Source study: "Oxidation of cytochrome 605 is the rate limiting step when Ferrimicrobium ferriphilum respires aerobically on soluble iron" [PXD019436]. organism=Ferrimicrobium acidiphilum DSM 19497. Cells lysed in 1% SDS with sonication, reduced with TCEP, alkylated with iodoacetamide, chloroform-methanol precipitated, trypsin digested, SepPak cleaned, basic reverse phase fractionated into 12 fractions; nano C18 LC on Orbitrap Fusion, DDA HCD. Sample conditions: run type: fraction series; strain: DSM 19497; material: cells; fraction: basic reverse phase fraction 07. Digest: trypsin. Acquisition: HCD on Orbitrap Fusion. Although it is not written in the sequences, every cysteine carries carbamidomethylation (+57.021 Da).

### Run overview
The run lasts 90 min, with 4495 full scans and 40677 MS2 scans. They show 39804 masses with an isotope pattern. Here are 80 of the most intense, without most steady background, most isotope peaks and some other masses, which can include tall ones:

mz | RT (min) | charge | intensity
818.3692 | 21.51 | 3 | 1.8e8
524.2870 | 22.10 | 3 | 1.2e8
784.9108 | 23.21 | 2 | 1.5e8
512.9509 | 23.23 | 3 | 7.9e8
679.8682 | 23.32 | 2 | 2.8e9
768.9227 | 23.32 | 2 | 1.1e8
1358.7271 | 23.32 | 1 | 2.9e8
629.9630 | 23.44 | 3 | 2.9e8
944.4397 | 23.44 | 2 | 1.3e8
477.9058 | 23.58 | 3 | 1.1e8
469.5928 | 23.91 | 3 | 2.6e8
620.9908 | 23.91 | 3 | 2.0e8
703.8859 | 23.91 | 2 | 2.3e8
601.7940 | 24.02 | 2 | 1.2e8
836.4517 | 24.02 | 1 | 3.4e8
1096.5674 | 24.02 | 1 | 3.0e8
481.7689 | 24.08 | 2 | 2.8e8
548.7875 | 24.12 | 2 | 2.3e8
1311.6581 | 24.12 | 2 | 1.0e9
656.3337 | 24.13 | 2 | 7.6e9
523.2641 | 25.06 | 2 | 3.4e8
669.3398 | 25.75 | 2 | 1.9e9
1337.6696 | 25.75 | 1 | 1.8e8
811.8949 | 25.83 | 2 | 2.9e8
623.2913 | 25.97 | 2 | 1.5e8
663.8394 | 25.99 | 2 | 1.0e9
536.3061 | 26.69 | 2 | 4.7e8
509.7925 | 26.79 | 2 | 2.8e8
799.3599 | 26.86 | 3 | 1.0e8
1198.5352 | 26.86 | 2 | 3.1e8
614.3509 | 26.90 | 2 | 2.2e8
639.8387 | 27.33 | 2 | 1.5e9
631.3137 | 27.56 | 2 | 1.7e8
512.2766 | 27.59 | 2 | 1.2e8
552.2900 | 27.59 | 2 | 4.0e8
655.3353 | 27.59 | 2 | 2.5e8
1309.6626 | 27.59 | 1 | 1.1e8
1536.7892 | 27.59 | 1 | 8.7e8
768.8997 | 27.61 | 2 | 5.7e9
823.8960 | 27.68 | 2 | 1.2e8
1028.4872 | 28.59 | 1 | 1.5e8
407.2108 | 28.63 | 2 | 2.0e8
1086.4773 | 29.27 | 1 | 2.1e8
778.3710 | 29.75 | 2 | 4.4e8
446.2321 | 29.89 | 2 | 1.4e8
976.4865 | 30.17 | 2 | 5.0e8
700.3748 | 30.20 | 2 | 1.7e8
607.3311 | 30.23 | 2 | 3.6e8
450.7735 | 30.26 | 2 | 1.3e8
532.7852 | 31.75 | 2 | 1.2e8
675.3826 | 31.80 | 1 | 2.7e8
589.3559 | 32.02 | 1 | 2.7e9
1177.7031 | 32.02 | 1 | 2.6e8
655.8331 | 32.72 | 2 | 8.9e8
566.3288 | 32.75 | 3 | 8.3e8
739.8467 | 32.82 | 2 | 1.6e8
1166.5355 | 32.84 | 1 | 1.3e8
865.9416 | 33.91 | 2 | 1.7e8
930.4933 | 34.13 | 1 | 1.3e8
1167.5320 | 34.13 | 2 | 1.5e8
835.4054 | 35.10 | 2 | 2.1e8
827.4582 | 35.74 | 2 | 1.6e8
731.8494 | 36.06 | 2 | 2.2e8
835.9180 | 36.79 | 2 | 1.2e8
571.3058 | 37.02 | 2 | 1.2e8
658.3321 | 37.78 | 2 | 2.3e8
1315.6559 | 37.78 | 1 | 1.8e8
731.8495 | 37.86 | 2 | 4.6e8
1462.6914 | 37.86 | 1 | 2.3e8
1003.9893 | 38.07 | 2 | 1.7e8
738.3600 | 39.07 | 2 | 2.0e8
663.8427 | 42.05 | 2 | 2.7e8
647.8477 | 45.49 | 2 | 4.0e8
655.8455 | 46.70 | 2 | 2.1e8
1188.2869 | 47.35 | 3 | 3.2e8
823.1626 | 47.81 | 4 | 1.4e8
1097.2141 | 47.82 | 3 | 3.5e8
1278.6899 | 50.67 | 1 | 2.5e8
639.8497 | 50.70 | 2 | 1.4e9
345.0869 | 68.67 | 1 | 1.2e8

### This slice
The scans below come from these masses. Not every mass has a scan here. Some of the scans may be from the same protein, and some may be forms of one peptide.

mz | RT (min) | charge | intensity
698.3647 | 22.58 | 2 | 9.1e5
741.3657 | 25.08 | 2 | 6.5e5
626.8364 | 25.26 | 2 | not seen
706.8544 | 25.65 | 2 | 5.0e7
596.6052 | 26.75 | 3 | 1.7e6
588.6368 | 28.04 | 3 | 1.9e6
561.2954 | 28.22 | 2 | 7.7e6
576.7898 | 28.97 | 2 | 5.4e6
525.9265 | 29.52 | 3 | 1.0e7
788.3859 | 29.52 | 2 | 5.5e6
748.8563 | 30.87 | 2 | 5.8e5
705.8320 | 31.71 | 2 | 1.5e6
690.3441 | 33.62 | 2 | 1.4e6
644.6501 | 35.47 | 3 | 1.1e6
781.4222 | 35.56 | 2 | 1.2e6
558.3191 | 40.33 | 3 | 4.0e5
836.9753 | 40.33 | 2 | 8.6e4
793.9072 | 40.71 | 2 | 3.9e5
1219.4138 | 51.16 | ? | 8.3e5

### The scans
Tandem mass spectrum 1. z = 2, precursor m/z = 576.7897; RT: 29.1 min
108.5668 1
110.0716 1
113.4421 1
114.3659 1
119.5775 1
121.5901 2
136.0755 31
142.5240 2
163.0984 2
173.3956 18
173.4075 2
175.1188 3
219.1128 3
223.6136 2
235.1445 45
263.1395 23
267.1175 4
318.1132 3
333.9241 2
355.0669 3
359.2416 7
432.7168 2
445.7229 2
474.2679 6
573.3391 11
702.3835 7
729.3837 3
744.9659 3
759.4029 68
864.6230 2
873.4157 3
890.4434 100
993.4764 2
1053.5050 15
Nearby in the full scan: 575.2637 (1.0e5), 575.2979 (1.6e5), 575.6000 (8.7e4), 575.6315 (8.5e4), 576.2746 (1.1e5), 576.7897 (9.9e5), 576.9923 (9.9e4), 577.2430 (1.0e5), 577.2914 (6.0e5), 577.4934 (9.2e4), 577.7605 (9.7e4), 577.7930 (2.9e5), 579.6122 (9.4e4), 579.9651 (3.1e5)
Match: VYMGEVDIAR [0.99]
Source protein: Tryptophan synthase beta chain (trpB, A0A0D8FSK7)
Peak annotations: 175.1188 = y1, 359.2416 = y3, 474.2679 = y4, 573.3391 = y5, 702.3835 = y6, 759.4029 = y7, 890.4434 = y8, 445.7229 = y8²⁺, 1053.5050 = y9, 263.1395 = b2, 873.4157 = y8-NH3, 235.1445 = a2, 318.1132 = MGE internal, 136.0755 = immonium Y

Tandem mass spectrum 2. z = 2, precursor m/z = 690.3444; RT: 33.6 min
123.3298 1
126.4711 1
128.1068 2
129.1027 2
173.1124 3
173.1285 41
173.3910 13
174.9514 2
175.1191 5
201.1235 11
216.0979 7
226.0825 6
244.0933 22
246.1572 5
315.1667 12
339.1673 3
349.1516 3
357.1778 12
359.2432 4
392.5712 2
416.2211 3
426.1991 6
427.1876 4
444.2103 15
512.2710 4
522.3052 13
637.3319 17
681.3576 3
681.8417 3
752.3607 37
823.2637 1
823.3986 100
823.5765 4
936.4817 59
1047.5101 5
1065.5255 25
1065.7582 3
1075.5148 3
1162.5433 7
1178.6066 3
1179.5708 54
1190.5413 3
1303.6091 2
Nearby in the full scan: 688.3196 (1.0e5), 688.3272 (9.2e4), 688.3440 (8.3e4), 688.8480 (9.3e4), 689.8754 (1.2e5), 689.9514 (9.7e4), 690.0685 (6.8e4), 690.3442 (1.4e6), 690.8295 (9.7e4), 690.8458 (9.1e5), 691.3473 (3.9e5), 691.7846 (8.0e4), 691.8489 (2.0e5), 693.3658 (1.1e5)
Match: SINELADDYLAR [0.99]
Source protein: DUF885 domain-containing protein (FEAC_05090, A0A0D8FX93)
Peak annotations: 175.1191 = y1, 246.1572 = y2, 359.2432 = y3, 522.3052 = y4, 637.3319 = y5, 752.3607 = y6, 823.3986 = y7, 936.4817 = y8, 1065.5255 = y9, 1179.5708 = y10, 201.1235 = b2, 315.1667 = b3, 444.2103 = b4, 1047.5101 = y9-H2O, 1162.5433 = y10-NH3, 426.1991 = b4-H2O, 427.1876 = b4-NH3, 173.1285 = a2, 216.0979 = NE-CO internal, 226.0825 = NE-H2O internal, 244.0933 = NE internal, 339.1673 = INE-H2O internal, 357.1778 = INE internal

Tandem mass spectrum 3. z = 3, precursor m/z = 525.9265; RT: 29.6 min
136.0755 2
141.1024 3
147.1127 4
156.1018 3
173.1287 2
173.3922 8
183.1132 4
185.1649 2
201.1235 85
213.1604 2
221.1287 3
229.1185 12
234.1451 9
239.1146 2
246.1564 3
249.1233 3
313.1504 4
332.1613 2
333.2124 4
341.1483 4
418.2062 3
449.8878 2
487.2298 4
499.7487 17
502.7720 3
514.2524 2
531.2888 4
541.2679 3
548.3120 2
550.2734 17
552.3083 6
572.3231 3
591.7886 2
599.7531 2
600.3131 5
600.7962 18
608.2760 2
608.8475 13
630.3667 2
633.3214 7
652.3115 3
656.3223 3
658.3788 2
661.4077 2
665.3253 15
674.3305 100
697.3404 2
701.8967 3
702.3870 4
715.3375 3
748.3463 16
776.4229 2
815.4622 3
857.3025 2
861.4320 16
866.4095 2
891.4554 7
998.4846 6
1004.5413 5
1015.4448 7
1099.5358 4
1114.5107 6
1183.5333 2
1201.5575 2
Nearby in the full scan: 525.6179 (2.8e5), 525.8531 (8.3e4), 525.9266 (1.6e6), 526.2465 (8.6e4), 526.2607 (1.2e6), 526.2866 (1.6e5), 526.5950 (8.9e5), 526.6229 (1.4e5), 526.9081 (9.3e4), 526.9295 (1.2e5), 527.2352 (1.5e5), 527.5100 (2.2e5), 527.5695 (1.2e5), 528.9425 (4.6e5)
Match: DIFTTHLDGQDVSK [0.99]
Source protein: Uncharacterized protein (FEAC_28590, A0A0D8FT40)
Peak annotations: 147.1127 = y1, 234.1451 = y2, 333.2124 = y3, 633.3214 = y6, 748.3463 = y7, 861.4320 = y8, 998.4846 = y9, 499.7487 = y9²⁺, 1099.5358 = y10, 550.2734 = y10²⁺, 600.7962 = y11²⁺, 674.3305 = y12²⁺, 449.8878 = y12³⁺, 229.1185 = b2, 715.3375 = b6, 541.2679 = y10-H2O²⁺, 591.7886 = y11-H2O²⁺, 665.3253 = y12-H2O²⁺, 201.1235 = a2, 221.1287 = FT-CO internal, 239.1146 = TH internal, 249.1233 = FT internal, 487.2298 = FTTH internal

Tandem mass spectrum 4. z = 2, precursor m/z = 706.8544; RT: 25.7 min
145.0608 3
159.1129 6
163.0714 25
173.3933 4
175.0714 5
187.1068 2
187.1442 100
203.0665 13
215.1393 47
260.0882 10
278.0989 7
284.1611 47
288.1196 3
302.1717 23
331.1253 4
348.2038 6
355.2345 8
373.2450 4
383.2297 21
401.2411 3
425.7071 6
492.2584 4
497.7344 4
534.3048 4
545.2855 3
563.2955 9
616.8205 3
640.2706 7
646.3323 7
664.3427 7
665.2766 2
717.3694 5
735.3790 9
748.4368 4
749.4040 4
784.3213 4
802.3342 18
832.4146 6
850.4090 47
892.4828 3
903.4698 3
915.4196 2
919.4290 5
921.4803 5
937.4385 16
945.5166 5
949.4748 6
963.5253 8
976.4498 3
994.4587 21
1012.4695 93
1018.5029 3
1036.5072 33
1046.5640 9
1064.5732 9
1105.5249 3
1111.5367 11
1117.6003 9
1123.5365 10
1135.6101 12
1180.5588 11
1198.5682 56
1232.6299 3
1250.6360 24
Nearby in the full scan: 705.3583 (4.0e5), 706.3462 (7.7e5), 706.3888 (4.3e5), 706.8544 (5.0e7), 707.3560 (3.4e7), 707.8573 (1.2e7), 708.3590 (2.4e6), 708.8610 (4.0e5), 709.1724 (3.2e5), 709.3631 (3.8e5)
Match: unidentified

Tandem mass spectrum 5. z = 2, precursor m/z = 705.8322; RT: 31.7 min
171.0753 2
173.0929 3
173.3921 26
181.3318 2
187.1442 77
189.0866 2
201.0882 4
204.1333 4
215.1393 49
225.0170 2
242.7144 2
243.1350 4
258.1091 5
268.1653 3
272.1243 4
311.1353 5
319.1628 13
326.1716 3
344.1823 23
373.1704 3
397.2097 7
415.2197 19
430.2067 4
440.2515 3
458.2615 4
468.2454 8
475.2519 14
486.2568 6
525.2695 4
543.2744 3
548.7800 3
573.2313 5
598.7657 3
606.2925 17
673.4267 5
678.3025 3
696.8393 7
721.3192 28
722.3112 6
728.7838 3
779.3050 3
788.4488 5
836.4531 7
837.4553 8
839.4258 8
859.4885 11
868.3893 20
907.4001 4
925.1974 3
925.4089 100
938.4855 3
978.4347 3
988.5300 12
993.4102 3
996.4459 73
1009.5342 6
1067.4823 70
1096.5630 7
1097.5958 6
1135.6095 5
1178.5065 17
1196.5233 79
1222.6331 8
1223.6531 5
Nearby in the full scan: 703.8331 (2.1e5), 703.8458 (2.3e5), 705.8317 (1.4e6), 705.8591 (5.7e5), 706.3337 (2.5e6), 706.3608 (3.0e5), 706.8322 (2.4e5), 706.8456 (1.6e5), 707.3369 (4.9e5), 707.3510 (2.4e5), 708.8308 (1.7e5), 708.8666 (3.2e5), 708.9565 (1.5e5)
Match: TLEAAGFDMGVDGK [0.99]
Source protein: Vitamin B12-dependent ribonucleotide reductase (nrdJ, A0A0D8FYV7)
Peak annotations: 204.1333 = y2, 319.1628 = y3, 475.2519 = y5, 606.2925 = y6, 721.3192 = y7, 868.3893 = y8, 925.4089 = y9, 996.4459 = y10, 1067.4823 = y11, 1196.5233 = y12, 598.7657 = y12²⁺, 215.1393 = b2, 344.1823 = b3, 415.2197 = b4, 486.2568 = b5, 543.2744 = b6, 907.4001 = y9-H2O, 978.4347 = y10-H2O, 1178.5065 = y12-H2O, 326.1716 = b3-H2O, 397.2097 = b4-H2O, 468.2454 = b5-H2O, 525.2695 = b6-H2O, 187.1442 = a2, 458.2615 = a5, 173.0929 = EA-CO internal, 201.0882 = EA internal, 243.1350 = LE internal, 272.1243 = EAA internal

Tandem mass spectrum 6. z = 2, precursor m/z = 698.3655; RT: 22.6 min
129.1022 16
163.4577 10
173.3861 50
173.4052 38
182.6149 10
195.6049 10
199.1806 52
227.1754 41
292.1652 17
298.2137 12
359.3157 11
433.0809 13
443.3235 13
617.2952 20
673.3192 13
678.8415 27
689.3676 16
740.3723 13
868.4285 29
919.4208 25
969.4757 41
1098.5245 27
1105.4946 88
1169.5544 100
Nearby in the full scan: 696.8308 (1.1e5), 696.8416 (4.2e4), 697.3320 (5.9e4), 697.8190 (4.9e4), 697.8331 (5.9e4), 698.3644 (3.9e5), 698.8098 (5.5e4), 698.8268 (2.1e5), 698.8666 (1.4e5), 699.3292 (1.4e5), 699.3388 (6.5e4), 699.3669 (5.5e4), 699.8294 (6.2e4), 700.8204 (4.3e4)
Match: LIAETGAGQHGVATA [0.90]
Source protein: Tryptophan synthase beta chain (trpB, A0A0D8FSK7)
Peak annotations: 740.3723 = y8, 868.4285 = y10, 969.4757 = y11, 1098.5245 = y12, 1169.5544 = y13, 227.1754 = b2, 298.2137 = b3, 199.1806 = a2, 689.3676 = precursor-H2O²⁺

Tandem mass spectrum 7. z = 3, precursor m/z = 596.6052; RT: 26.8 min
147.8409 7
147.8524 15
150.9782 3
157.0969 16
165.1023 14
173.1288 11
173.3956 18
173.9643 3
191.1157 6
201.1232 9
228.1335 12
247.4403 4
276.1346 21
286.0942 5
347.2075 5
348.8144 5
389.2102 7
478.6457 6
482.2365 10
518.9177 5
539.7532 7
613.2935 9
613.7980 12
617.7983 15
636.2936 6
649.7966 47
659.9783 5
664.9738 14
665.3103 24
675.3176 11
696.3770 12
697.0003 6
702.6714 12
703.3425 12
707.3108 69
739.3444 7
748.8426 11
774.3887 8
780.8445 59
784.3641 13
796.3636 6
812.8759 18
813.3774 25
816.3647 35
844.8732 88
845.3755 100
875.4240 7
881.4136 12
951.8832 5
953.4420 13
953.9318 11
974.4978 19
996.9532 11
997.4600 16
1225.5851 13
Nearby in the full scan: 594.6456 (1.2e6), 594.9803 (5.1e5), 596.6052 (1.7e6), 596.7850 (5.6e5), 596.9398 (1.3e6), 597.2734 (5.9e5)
Match: VGAFDGYDADREGM[+15.9949]LR [0.99]
Source protein: Vitamin B12-dependent ribonucleotide reductase (nrdJ, A0A0D8FYV7)
Peak annotations: 389.2102 = y6²⁺, 482.2365 = y8²⁺, 539.7532 = y9²⁺, 649.7966 = y11²⁺, 707.3108 = y12²⁺, 780.8445 = y13²⁺, 816.3647 = y14²⁺, 844.8732 = y15²⁺, 157.0969 = b2, 228.1335 = b3, 617.7983 = y11-CH4SO²⁺, 748.8426 = y13-CH4SO²⁺, 784.3641 = y14-CH4SO²⁺, 812.8759 = y15-CH4SO²⁺, 276.1346 = GAF internal, 813.3774 = y15-CH4SO²⁺ 13C, 845.3755 = y15²⁺ 13C

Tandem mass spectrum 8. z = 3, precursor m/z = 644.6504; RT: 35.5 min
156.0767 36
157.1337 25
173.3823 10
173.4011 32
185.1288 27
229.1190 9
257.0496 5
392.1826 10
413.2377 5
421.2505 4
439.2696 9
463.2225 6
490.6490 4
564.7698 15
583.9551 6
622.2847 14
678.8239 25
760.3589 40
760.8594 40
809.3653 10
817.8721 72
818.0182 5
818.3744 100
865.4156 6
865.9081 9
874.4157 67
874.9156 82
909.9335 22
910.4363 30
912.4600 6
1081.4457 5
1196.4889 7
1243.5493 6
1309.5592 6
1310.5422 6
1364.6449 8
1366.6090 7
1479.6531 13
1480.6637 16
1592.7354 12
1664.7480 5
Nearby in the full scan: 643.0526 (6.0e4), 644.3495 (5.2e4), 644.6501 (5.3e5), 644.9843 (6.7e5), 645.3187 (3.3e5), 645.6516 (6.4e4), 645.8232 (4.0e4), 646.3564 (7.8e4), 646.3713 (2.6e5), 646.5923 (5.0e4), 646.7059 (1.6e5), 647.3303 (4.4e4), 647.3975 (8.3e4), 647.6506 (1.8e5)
Match: LAIDYLDTDSRDDLGIH [0.99]
Source protein: Vitamin B12-dependent ribonucleotide reductase (nrdJ, A0A0D8FYV7)
Peak annotations: 156.0767 = y1, 439.2696 = y4, 912.4600 = y8, 564.7698 = y10²⁺, 1243.5493 = y11, 622.2847 = y11²⁺, 678.8239 = y12²⁺, 760.3589 = y13²⁺, 817.8721 = y14²⁺, 874.4157 = y15²⁺, 909.9335 = y16²⁺, 185.1288 = b2, 413.2377 = b4, 809.3653 = y14-NH3²⁺, 865.4156 = y15-H2O²⁺, 865.9081 = y15-NH3²⁺, 157.1337 = a2, 229.1190 = ID internal, 392.1826 = IDY internal, 463.2225 = AIDY internal, 760.8594 = y13²⁺ 13C, 818.3744 = y14²⁺ 13C, 874.9156 = y15²⁺ 13C, 910.4363 = y16²⁺ 13C

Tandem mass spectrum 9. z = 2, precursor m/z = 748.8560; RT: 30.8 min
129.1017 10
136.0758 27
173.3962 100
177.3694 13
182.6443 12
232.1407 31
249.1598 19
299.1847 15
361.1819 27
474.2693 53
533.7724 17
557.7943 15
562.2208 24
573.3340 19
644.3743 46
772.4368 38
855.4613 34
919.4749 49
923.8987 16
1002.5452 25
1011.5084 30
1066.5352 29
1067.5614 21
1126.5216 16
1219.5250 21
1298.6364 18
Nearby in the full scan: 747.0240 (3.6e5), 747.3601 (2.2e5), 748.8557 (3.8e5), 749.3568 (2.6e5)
Match: VSDEFM[+15.9949]QAVLEGR [0.99]
Source protein: Vitamin B12-dependent ribonucleotide reductase (nrdJ, A0A0D8FYV7)
Peak annotations: 232.1407 = y2, 361.1819 = y3, 474.2693 = y4, 573.3340 = y5, 644.3743 = y6, 772.4368 = y7, 919.4749 = y8, 1066.5352 = y9, 533.7724 = y9²⁺, 1002.5452 = y9-CH4SO

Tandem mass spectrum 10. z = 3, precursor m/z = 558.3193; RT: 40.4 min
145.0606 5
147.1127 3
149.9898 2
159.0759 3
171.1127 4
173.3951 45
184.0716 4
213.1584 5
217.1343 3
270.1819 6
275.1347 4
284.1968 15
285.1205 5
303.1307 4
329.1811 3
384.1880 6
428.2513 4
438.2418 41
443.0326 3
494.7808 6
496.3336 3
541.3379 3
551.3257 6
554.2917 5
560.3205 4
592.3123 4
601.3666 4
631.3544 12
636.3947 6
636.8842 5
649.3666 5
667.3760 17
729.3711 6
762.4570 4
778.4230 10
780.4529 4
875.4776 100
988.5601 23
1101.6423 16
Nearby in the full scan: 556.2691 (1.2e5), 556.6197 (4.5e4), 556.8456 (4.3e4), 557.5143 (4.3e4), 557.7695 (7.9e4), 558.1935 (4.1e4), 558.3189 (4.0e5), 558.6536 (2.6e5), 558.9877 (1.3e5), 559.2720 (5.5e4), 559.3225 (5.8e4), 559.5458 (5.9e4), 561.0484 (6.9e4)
Match: GSGTVAVLLPFAYLHK [0.99]
Source protein: Imidazolonepropionase (hutI, A0A0D8FUI9)
Peak annotations: 147.1127 = y1, 560.3205 = y4, 631.3544 = y5, 778.4230 = y6, 875.4776 = y7, 438.2418 = y7²⁺, 988.5601 = y8, 494.7808 = y8²⁺, 1101.6423 = y9, 551.3257 = y9²⁺, 145.0606 = b2, 303.1307 = b4, 184.0716 = b3-H2O, 285.1205 = b4-H2O, 384.1880 = b5-H2O, 554.2917 = b7-H2O, 667.3760 = b8-H2O, 780.4529 = b9-H2O, 275.1347 = a4, 159.0759 = GT internal, 171.1127 = VA internal, 213.1584 = VL internal, 270.1819 = VAV internal, 284.1968 = AVL internal, 329.1811 = GTVA internal, 592.3123 = PFAYL internal, 729.3711 = PFAYLH internal

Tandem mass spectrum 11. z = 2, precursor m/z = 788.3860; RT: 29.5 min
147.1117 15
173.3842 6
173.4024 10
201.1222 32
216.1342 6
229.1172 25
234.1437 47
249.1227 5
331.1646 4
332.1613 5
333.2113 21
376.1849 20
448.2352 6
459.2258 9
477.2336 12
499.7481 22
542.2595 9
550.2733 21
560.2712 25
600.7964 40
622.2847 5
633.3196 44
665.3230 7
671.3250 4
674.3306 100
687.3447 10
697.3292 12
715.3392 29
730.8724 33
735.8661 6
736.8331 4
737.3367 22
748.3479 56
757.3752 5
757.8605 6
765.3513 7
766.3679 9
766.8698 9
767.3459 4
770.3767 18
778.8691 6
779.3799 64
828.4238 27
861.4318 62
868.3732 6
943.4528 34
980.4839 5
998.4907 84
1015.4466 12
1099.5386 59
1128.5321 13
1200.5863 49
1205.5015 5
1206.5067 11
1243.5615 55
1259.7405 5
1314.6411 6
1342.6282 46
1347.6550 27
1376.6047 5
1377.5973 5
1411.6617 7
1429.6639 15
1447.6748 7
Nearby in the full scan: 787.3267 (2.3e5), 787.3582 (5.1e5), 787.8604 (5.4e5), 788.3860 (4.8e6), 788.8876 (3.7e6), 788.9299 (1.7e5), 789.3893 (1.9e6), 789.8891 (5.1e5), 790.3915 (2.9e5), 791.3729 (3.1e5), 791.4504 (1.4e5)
The same neutral mass as scan 3, at another charge and at about the same time. Shared peaks include that scan's y7, y8, y9, y9²⁺, y10, y10²⁺, y11²⁺ and y12²⁺.
Match: DIFTTHLDGQDVSK [0.99]
Source protein: Uncharacterized protein (FEAC_28590, A0A0D8FT40)
Peak annotations: 147.1117 = y1, 234.1437 = y2, 333.2113 = y3, 448.2352 = y4, 633.3196 = y6, 748.3479 = y7, 861.4318 = y8, 998.4907 = y9, 499.7481 = y9²⁺, 1099.5386 = y10, 550.2733 = y10²⁺, 1200.5863 = y11, 600.7964 = y11²⁺, 1347.6550 = y12, 674.3306 = y12²⁺, 730.8724 = y13²⁺, 229.1172 = b2, 376.1849 = b3, 477.2336 = b4, 715.3392 = b6, 828.4238 = b7, 943.4528 = b8, 1128.5321 = b10, 1243.5615 = b11, 622.2847 = b11²⁺, 1342.6282 = b12, 1429.6639 = b13, 216.1342 = y2-H2O, 980.4839 = y9-H2O, 665.3230 = y12-H2O²⁺, 459.2258 = b4-H2O, 560.2712 = b5-H2O, 697.3292 = b6-H2O, 201.1222 = a2, 687.3447 = a6, 1314.6411 = a12, 779.3799 = precursor-H2O²⁺, 249.1227 = FT internal

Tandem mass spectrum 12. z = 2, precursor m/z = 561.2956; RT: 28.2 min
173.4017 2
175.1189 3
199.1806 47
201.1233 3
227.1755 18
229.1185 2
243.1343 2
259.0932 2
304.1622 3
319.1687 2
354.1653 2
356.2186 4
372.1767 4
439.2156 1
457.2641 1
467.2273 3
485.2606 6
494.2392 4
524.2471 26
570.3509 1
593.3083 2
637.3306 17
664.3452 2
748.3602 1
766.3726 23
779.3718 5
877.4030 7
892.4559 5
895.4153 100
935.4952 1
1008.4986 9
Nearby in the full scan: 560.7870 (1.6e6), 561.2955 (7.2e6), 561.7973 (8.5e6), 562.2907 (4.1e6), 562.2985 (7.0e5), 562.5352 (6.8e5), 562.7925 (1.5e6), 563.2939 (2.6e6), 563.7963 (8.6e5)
Match: LIEELGYER [0.99]
Source protein: Trehalose import ATP-binding protein SugC (sugC2, A0A0D8FRC8)
Peak annotations: 175.1189 = y1, 304.1622 = y2, 467.2273 = y3, 524.2471 = y4, 637.3306 = y5, 319.1687 = y5²⁺, 766.3726 = y6, 895.4153 = y7, 1008.4986 = y8, 227.1755 = b2, 356.2186 = b3, 485.2606 = b4, 748.3602 = y6-H2O, 877.4030 = y7-H2O, 199.1806 = a2, 457.2641 = a4, 243.1343 = IE internal, 259.0932 = EE internal, 354.1653 = IEE-H2O internal, 372.1767 = IEE internal

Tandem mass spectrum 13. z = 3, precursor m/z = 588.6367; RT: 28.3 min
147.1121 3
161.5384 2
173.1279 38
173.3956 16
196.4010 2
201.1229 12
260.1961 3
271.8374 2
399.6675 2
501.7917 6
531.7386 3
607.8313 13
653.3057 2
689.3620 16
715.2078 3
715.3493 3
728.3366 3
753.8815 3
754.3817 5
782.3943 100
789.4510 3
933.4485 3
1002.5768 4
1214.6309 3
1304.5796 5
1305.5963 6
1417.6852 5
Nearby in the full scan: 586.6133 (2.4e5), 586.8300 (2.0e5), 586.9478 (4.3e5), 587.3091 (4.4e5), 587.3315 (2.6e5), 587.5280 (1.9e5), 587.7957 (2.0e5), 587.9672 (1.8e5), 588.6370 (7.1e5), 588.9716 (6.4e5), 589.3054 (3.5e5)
Match: TVGEYPDGRPGEVFIK [0.99]
Source protein: Vitamin B12-dependent ribonucleotide reductase (nrdJ, A0A0D8FYV7)
Peak annotations: 147.1121 = y1, 260.1961 = y2, 789.4510 = y7, 1002.5768 = y9, 501.7917 = y9²⁺, 607.8313 = y11²⁺, 689.3620 = y12²⁺, 753.8815 = y13²⁺, 782.3943 = y14²⁺, 201.1229 = b2, 173.1279 = a2, 754.3817 = y13²⁺ 13C

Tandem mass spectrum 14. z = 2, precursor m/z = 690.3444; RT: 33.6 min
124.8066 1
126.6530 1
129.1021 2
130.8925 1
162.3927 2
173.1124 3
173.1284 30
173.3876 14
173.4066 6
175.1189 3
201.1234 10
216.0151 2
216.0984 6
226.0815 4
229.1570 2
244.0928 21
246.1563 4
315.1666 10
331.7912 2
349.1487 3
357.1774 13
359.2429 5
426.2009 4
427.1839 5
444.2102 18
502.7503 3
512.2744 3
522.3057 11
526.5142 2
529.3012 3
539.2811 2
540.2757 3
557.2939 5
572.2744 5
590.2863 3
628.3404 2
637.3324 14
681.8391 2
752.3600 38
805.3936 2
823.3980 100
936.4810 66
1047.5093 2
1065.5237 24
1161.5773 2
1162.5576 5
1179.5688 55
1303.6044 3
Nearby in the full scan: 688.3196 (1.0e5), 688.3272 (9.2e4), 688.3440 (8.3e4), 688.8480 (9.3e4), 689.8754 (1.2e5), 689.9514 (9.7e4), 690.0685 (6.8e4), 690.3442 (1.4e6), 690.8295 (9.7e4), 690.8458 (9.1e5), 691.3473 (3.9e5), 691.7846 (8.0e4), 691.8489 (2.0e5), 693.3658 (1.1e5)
Same precursor as scan 2 and at about the same time. Shared peaks include scan 2's y3, y4, y5, y6, y7, y8, y9 and y10.
Match: SINELADDYLAR [0.99]
Source protein: DUF885 domain-containing protein (FEAC_05090, A0A0D8FX93)
Peak annotations: 175.1189 = y1, 246.1563 = y2, 359.2429 = y3, 522.3057 = y4, 637.3324 = y5, 752.3600 = y6, 823.3980 = y7, 936.4810 = y8, 1065.5237 = y9, 1179.5688 = y10, 590.2863 = y10²⁺, 201.1234 = b2, 315.1666 = b3, 444.2102 = b4, 557.2939 = b5, 805.3936 = y7-H2O, 1047.5093 = y9-H2O, 426.2009 = b4-H2O, 427.1839 = b4-NH3, 539.2811 = b5-H2O, 173.1284 = a2, 529.3012 = a5, 681.8391 = precursor-NH3²⁺, 216.0984 = NE-CO internal, 226.0815 = NE-H2O internal, 244.0928 = NE internal, 357.1774 = INE internal

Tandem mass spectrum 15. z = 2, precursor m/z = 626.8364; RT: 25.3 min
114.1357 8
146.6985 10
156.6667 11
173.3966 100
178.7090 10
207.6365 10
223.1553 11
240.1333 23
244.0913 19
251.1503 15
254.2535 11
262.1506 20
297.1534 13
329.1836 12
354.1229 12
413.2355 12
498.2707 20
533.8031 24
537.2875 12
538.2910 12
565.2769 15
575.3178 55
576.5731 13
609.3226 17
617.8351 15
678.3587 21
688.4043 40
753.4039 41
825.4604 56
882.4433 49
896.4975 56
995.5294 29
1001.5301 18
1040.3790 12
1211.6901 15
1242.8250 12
Match: GEGIAHIALESR [0.99]
Source protein: non-specific serine/threonine protein kinase (spk1, A0A0D8FWM5)
Peak annotations: 262.1506 = y2, 575.3178 = y5, 688.4043 = y6, 825.4604 = y7, 413.2355 = y7²⁺, 896.4975 = y8, 533.8031 = y10²⁺, 244.0913 = b3, 565.2769 = b6, 678.3587 = b7, 617.8351 = precursor-H2O²⁺, 223.1553 = HI-CO internal, 251.1503 = HI internal

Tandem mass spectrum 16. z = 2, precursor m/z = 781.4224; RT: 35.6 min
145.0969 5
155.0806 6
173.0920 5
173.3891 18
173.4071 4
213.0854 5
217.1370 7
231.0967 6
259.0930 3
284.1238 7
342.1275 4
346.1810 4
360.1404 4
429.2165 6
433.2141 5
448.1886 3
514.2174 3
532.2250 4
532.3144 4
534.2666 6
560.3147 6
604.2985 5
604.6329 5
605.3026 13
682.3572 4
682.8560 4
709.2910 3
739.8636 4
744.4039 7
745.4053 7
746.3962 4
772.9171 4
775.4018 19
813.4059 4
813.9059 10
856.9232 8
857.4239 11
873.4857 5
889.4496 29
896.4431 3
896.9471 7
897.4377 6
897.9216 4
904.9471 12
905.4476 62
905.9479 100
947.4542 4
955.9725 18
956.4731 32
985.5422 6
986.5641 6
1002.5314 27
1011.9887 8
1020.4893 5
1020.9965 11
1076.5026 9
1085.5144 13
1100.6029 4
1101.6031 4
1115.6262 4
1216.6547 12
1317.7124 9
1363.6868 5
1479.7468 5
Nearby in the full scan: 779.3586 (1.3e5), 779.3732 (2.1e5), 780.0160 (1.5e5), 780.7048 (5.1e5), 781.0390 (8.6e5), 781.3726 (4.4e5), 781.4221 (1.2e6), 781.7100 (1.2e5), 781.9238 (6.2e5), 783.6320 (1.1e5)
Match: IMTTLLNGLATSNGR [0.99]
Source protein: Beta-ketoadipyl-CoA thiolase (pcaF2, A0A0D8FSY7)
Peak annotations: 433.2141 = y4, 534.2666 = y5, 605.3026 = y6, 775.4018 = y8, 889.4496 = y9, 1002.5314 = y10, 1115.6262 = y11, 1317.7124 = y13, 346.1810 = b3, 560.3147 = b5, 1216.6547 = b12, 429.2165 = b4-H2O, 217.1370 = a2, 532.3144 = a5, 772.9171 = precursor-NH3²⁺

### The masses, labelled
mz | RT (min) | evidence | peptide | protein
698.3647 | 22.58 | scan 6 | LIAETGAGQHGVATA | trpB
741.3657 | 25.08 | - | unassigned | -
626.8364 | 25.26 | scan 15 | GEGIAHIALESR | spk1
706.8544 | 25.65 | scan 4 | unassigned | -
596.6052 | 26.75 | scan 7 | VGAFDGYDADREGM[+15.9949]LR | nrdJ
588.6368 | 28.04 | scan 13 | TVGEYPDGRPGEVFIK | nrdJ
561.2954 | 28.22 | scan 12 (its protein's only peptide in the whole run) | LIEELGYER | sugC2 (rests on one peptide)
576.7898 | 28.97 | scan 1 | VYMGEVDIAR | trpB
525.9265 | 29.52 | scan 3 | DIFTTHLDGQDVSK | Uncharacterized protein (A0A0D8FT40)
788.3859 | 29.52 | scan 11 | DIFTTHLDGQDVSK | Uncharacterized protein (A0A0D8FT40)
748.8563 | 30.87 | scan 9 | VSDEFM[+15.9949]QAVLEGR | nrdJ
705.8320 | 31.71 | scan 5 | TLEAAGFDMGVDGK | nrdJ
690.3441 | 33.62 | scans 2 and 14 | SINELADDYLAR | DUF885 domain-containing protein (A0A0D8FX93)
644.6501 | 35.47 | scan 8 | LAIDYLDTDSRDDLGIH | nrdJ
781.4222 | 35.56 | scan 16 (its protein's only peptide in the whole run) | IMTTLLNGLATSNGR | pcaF2 (rests on one peptide)
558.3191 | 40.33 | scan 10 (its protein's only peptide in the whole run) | GSGTVAVLLPFAYLHK | hutI (rests on one peptide)
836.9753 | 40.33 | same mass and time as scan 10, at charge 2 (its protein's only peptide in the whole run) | GSGTVAVLLPFAYLHK | hutI (rests on one peptide)
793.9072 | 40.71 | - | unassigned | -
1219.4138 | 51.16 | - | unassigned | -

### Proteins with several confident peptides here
- Scans 1 and 6: 2 peptides of Tryptophan synthase beta chain (trpB, A0A0D8FSK7). These scans cover residues 111-125 and 137-146 of its 394 residues.
- Scans 5, 7, 8, 9 and 13: 5 peptides of Vitamin B12-dependent ribonucleotide reductase (nrdJ, A0A0D8FYV7). These scans cover residues 248-261, 277-289, 467-482, 741-756 and 822-838 of its 916 residues.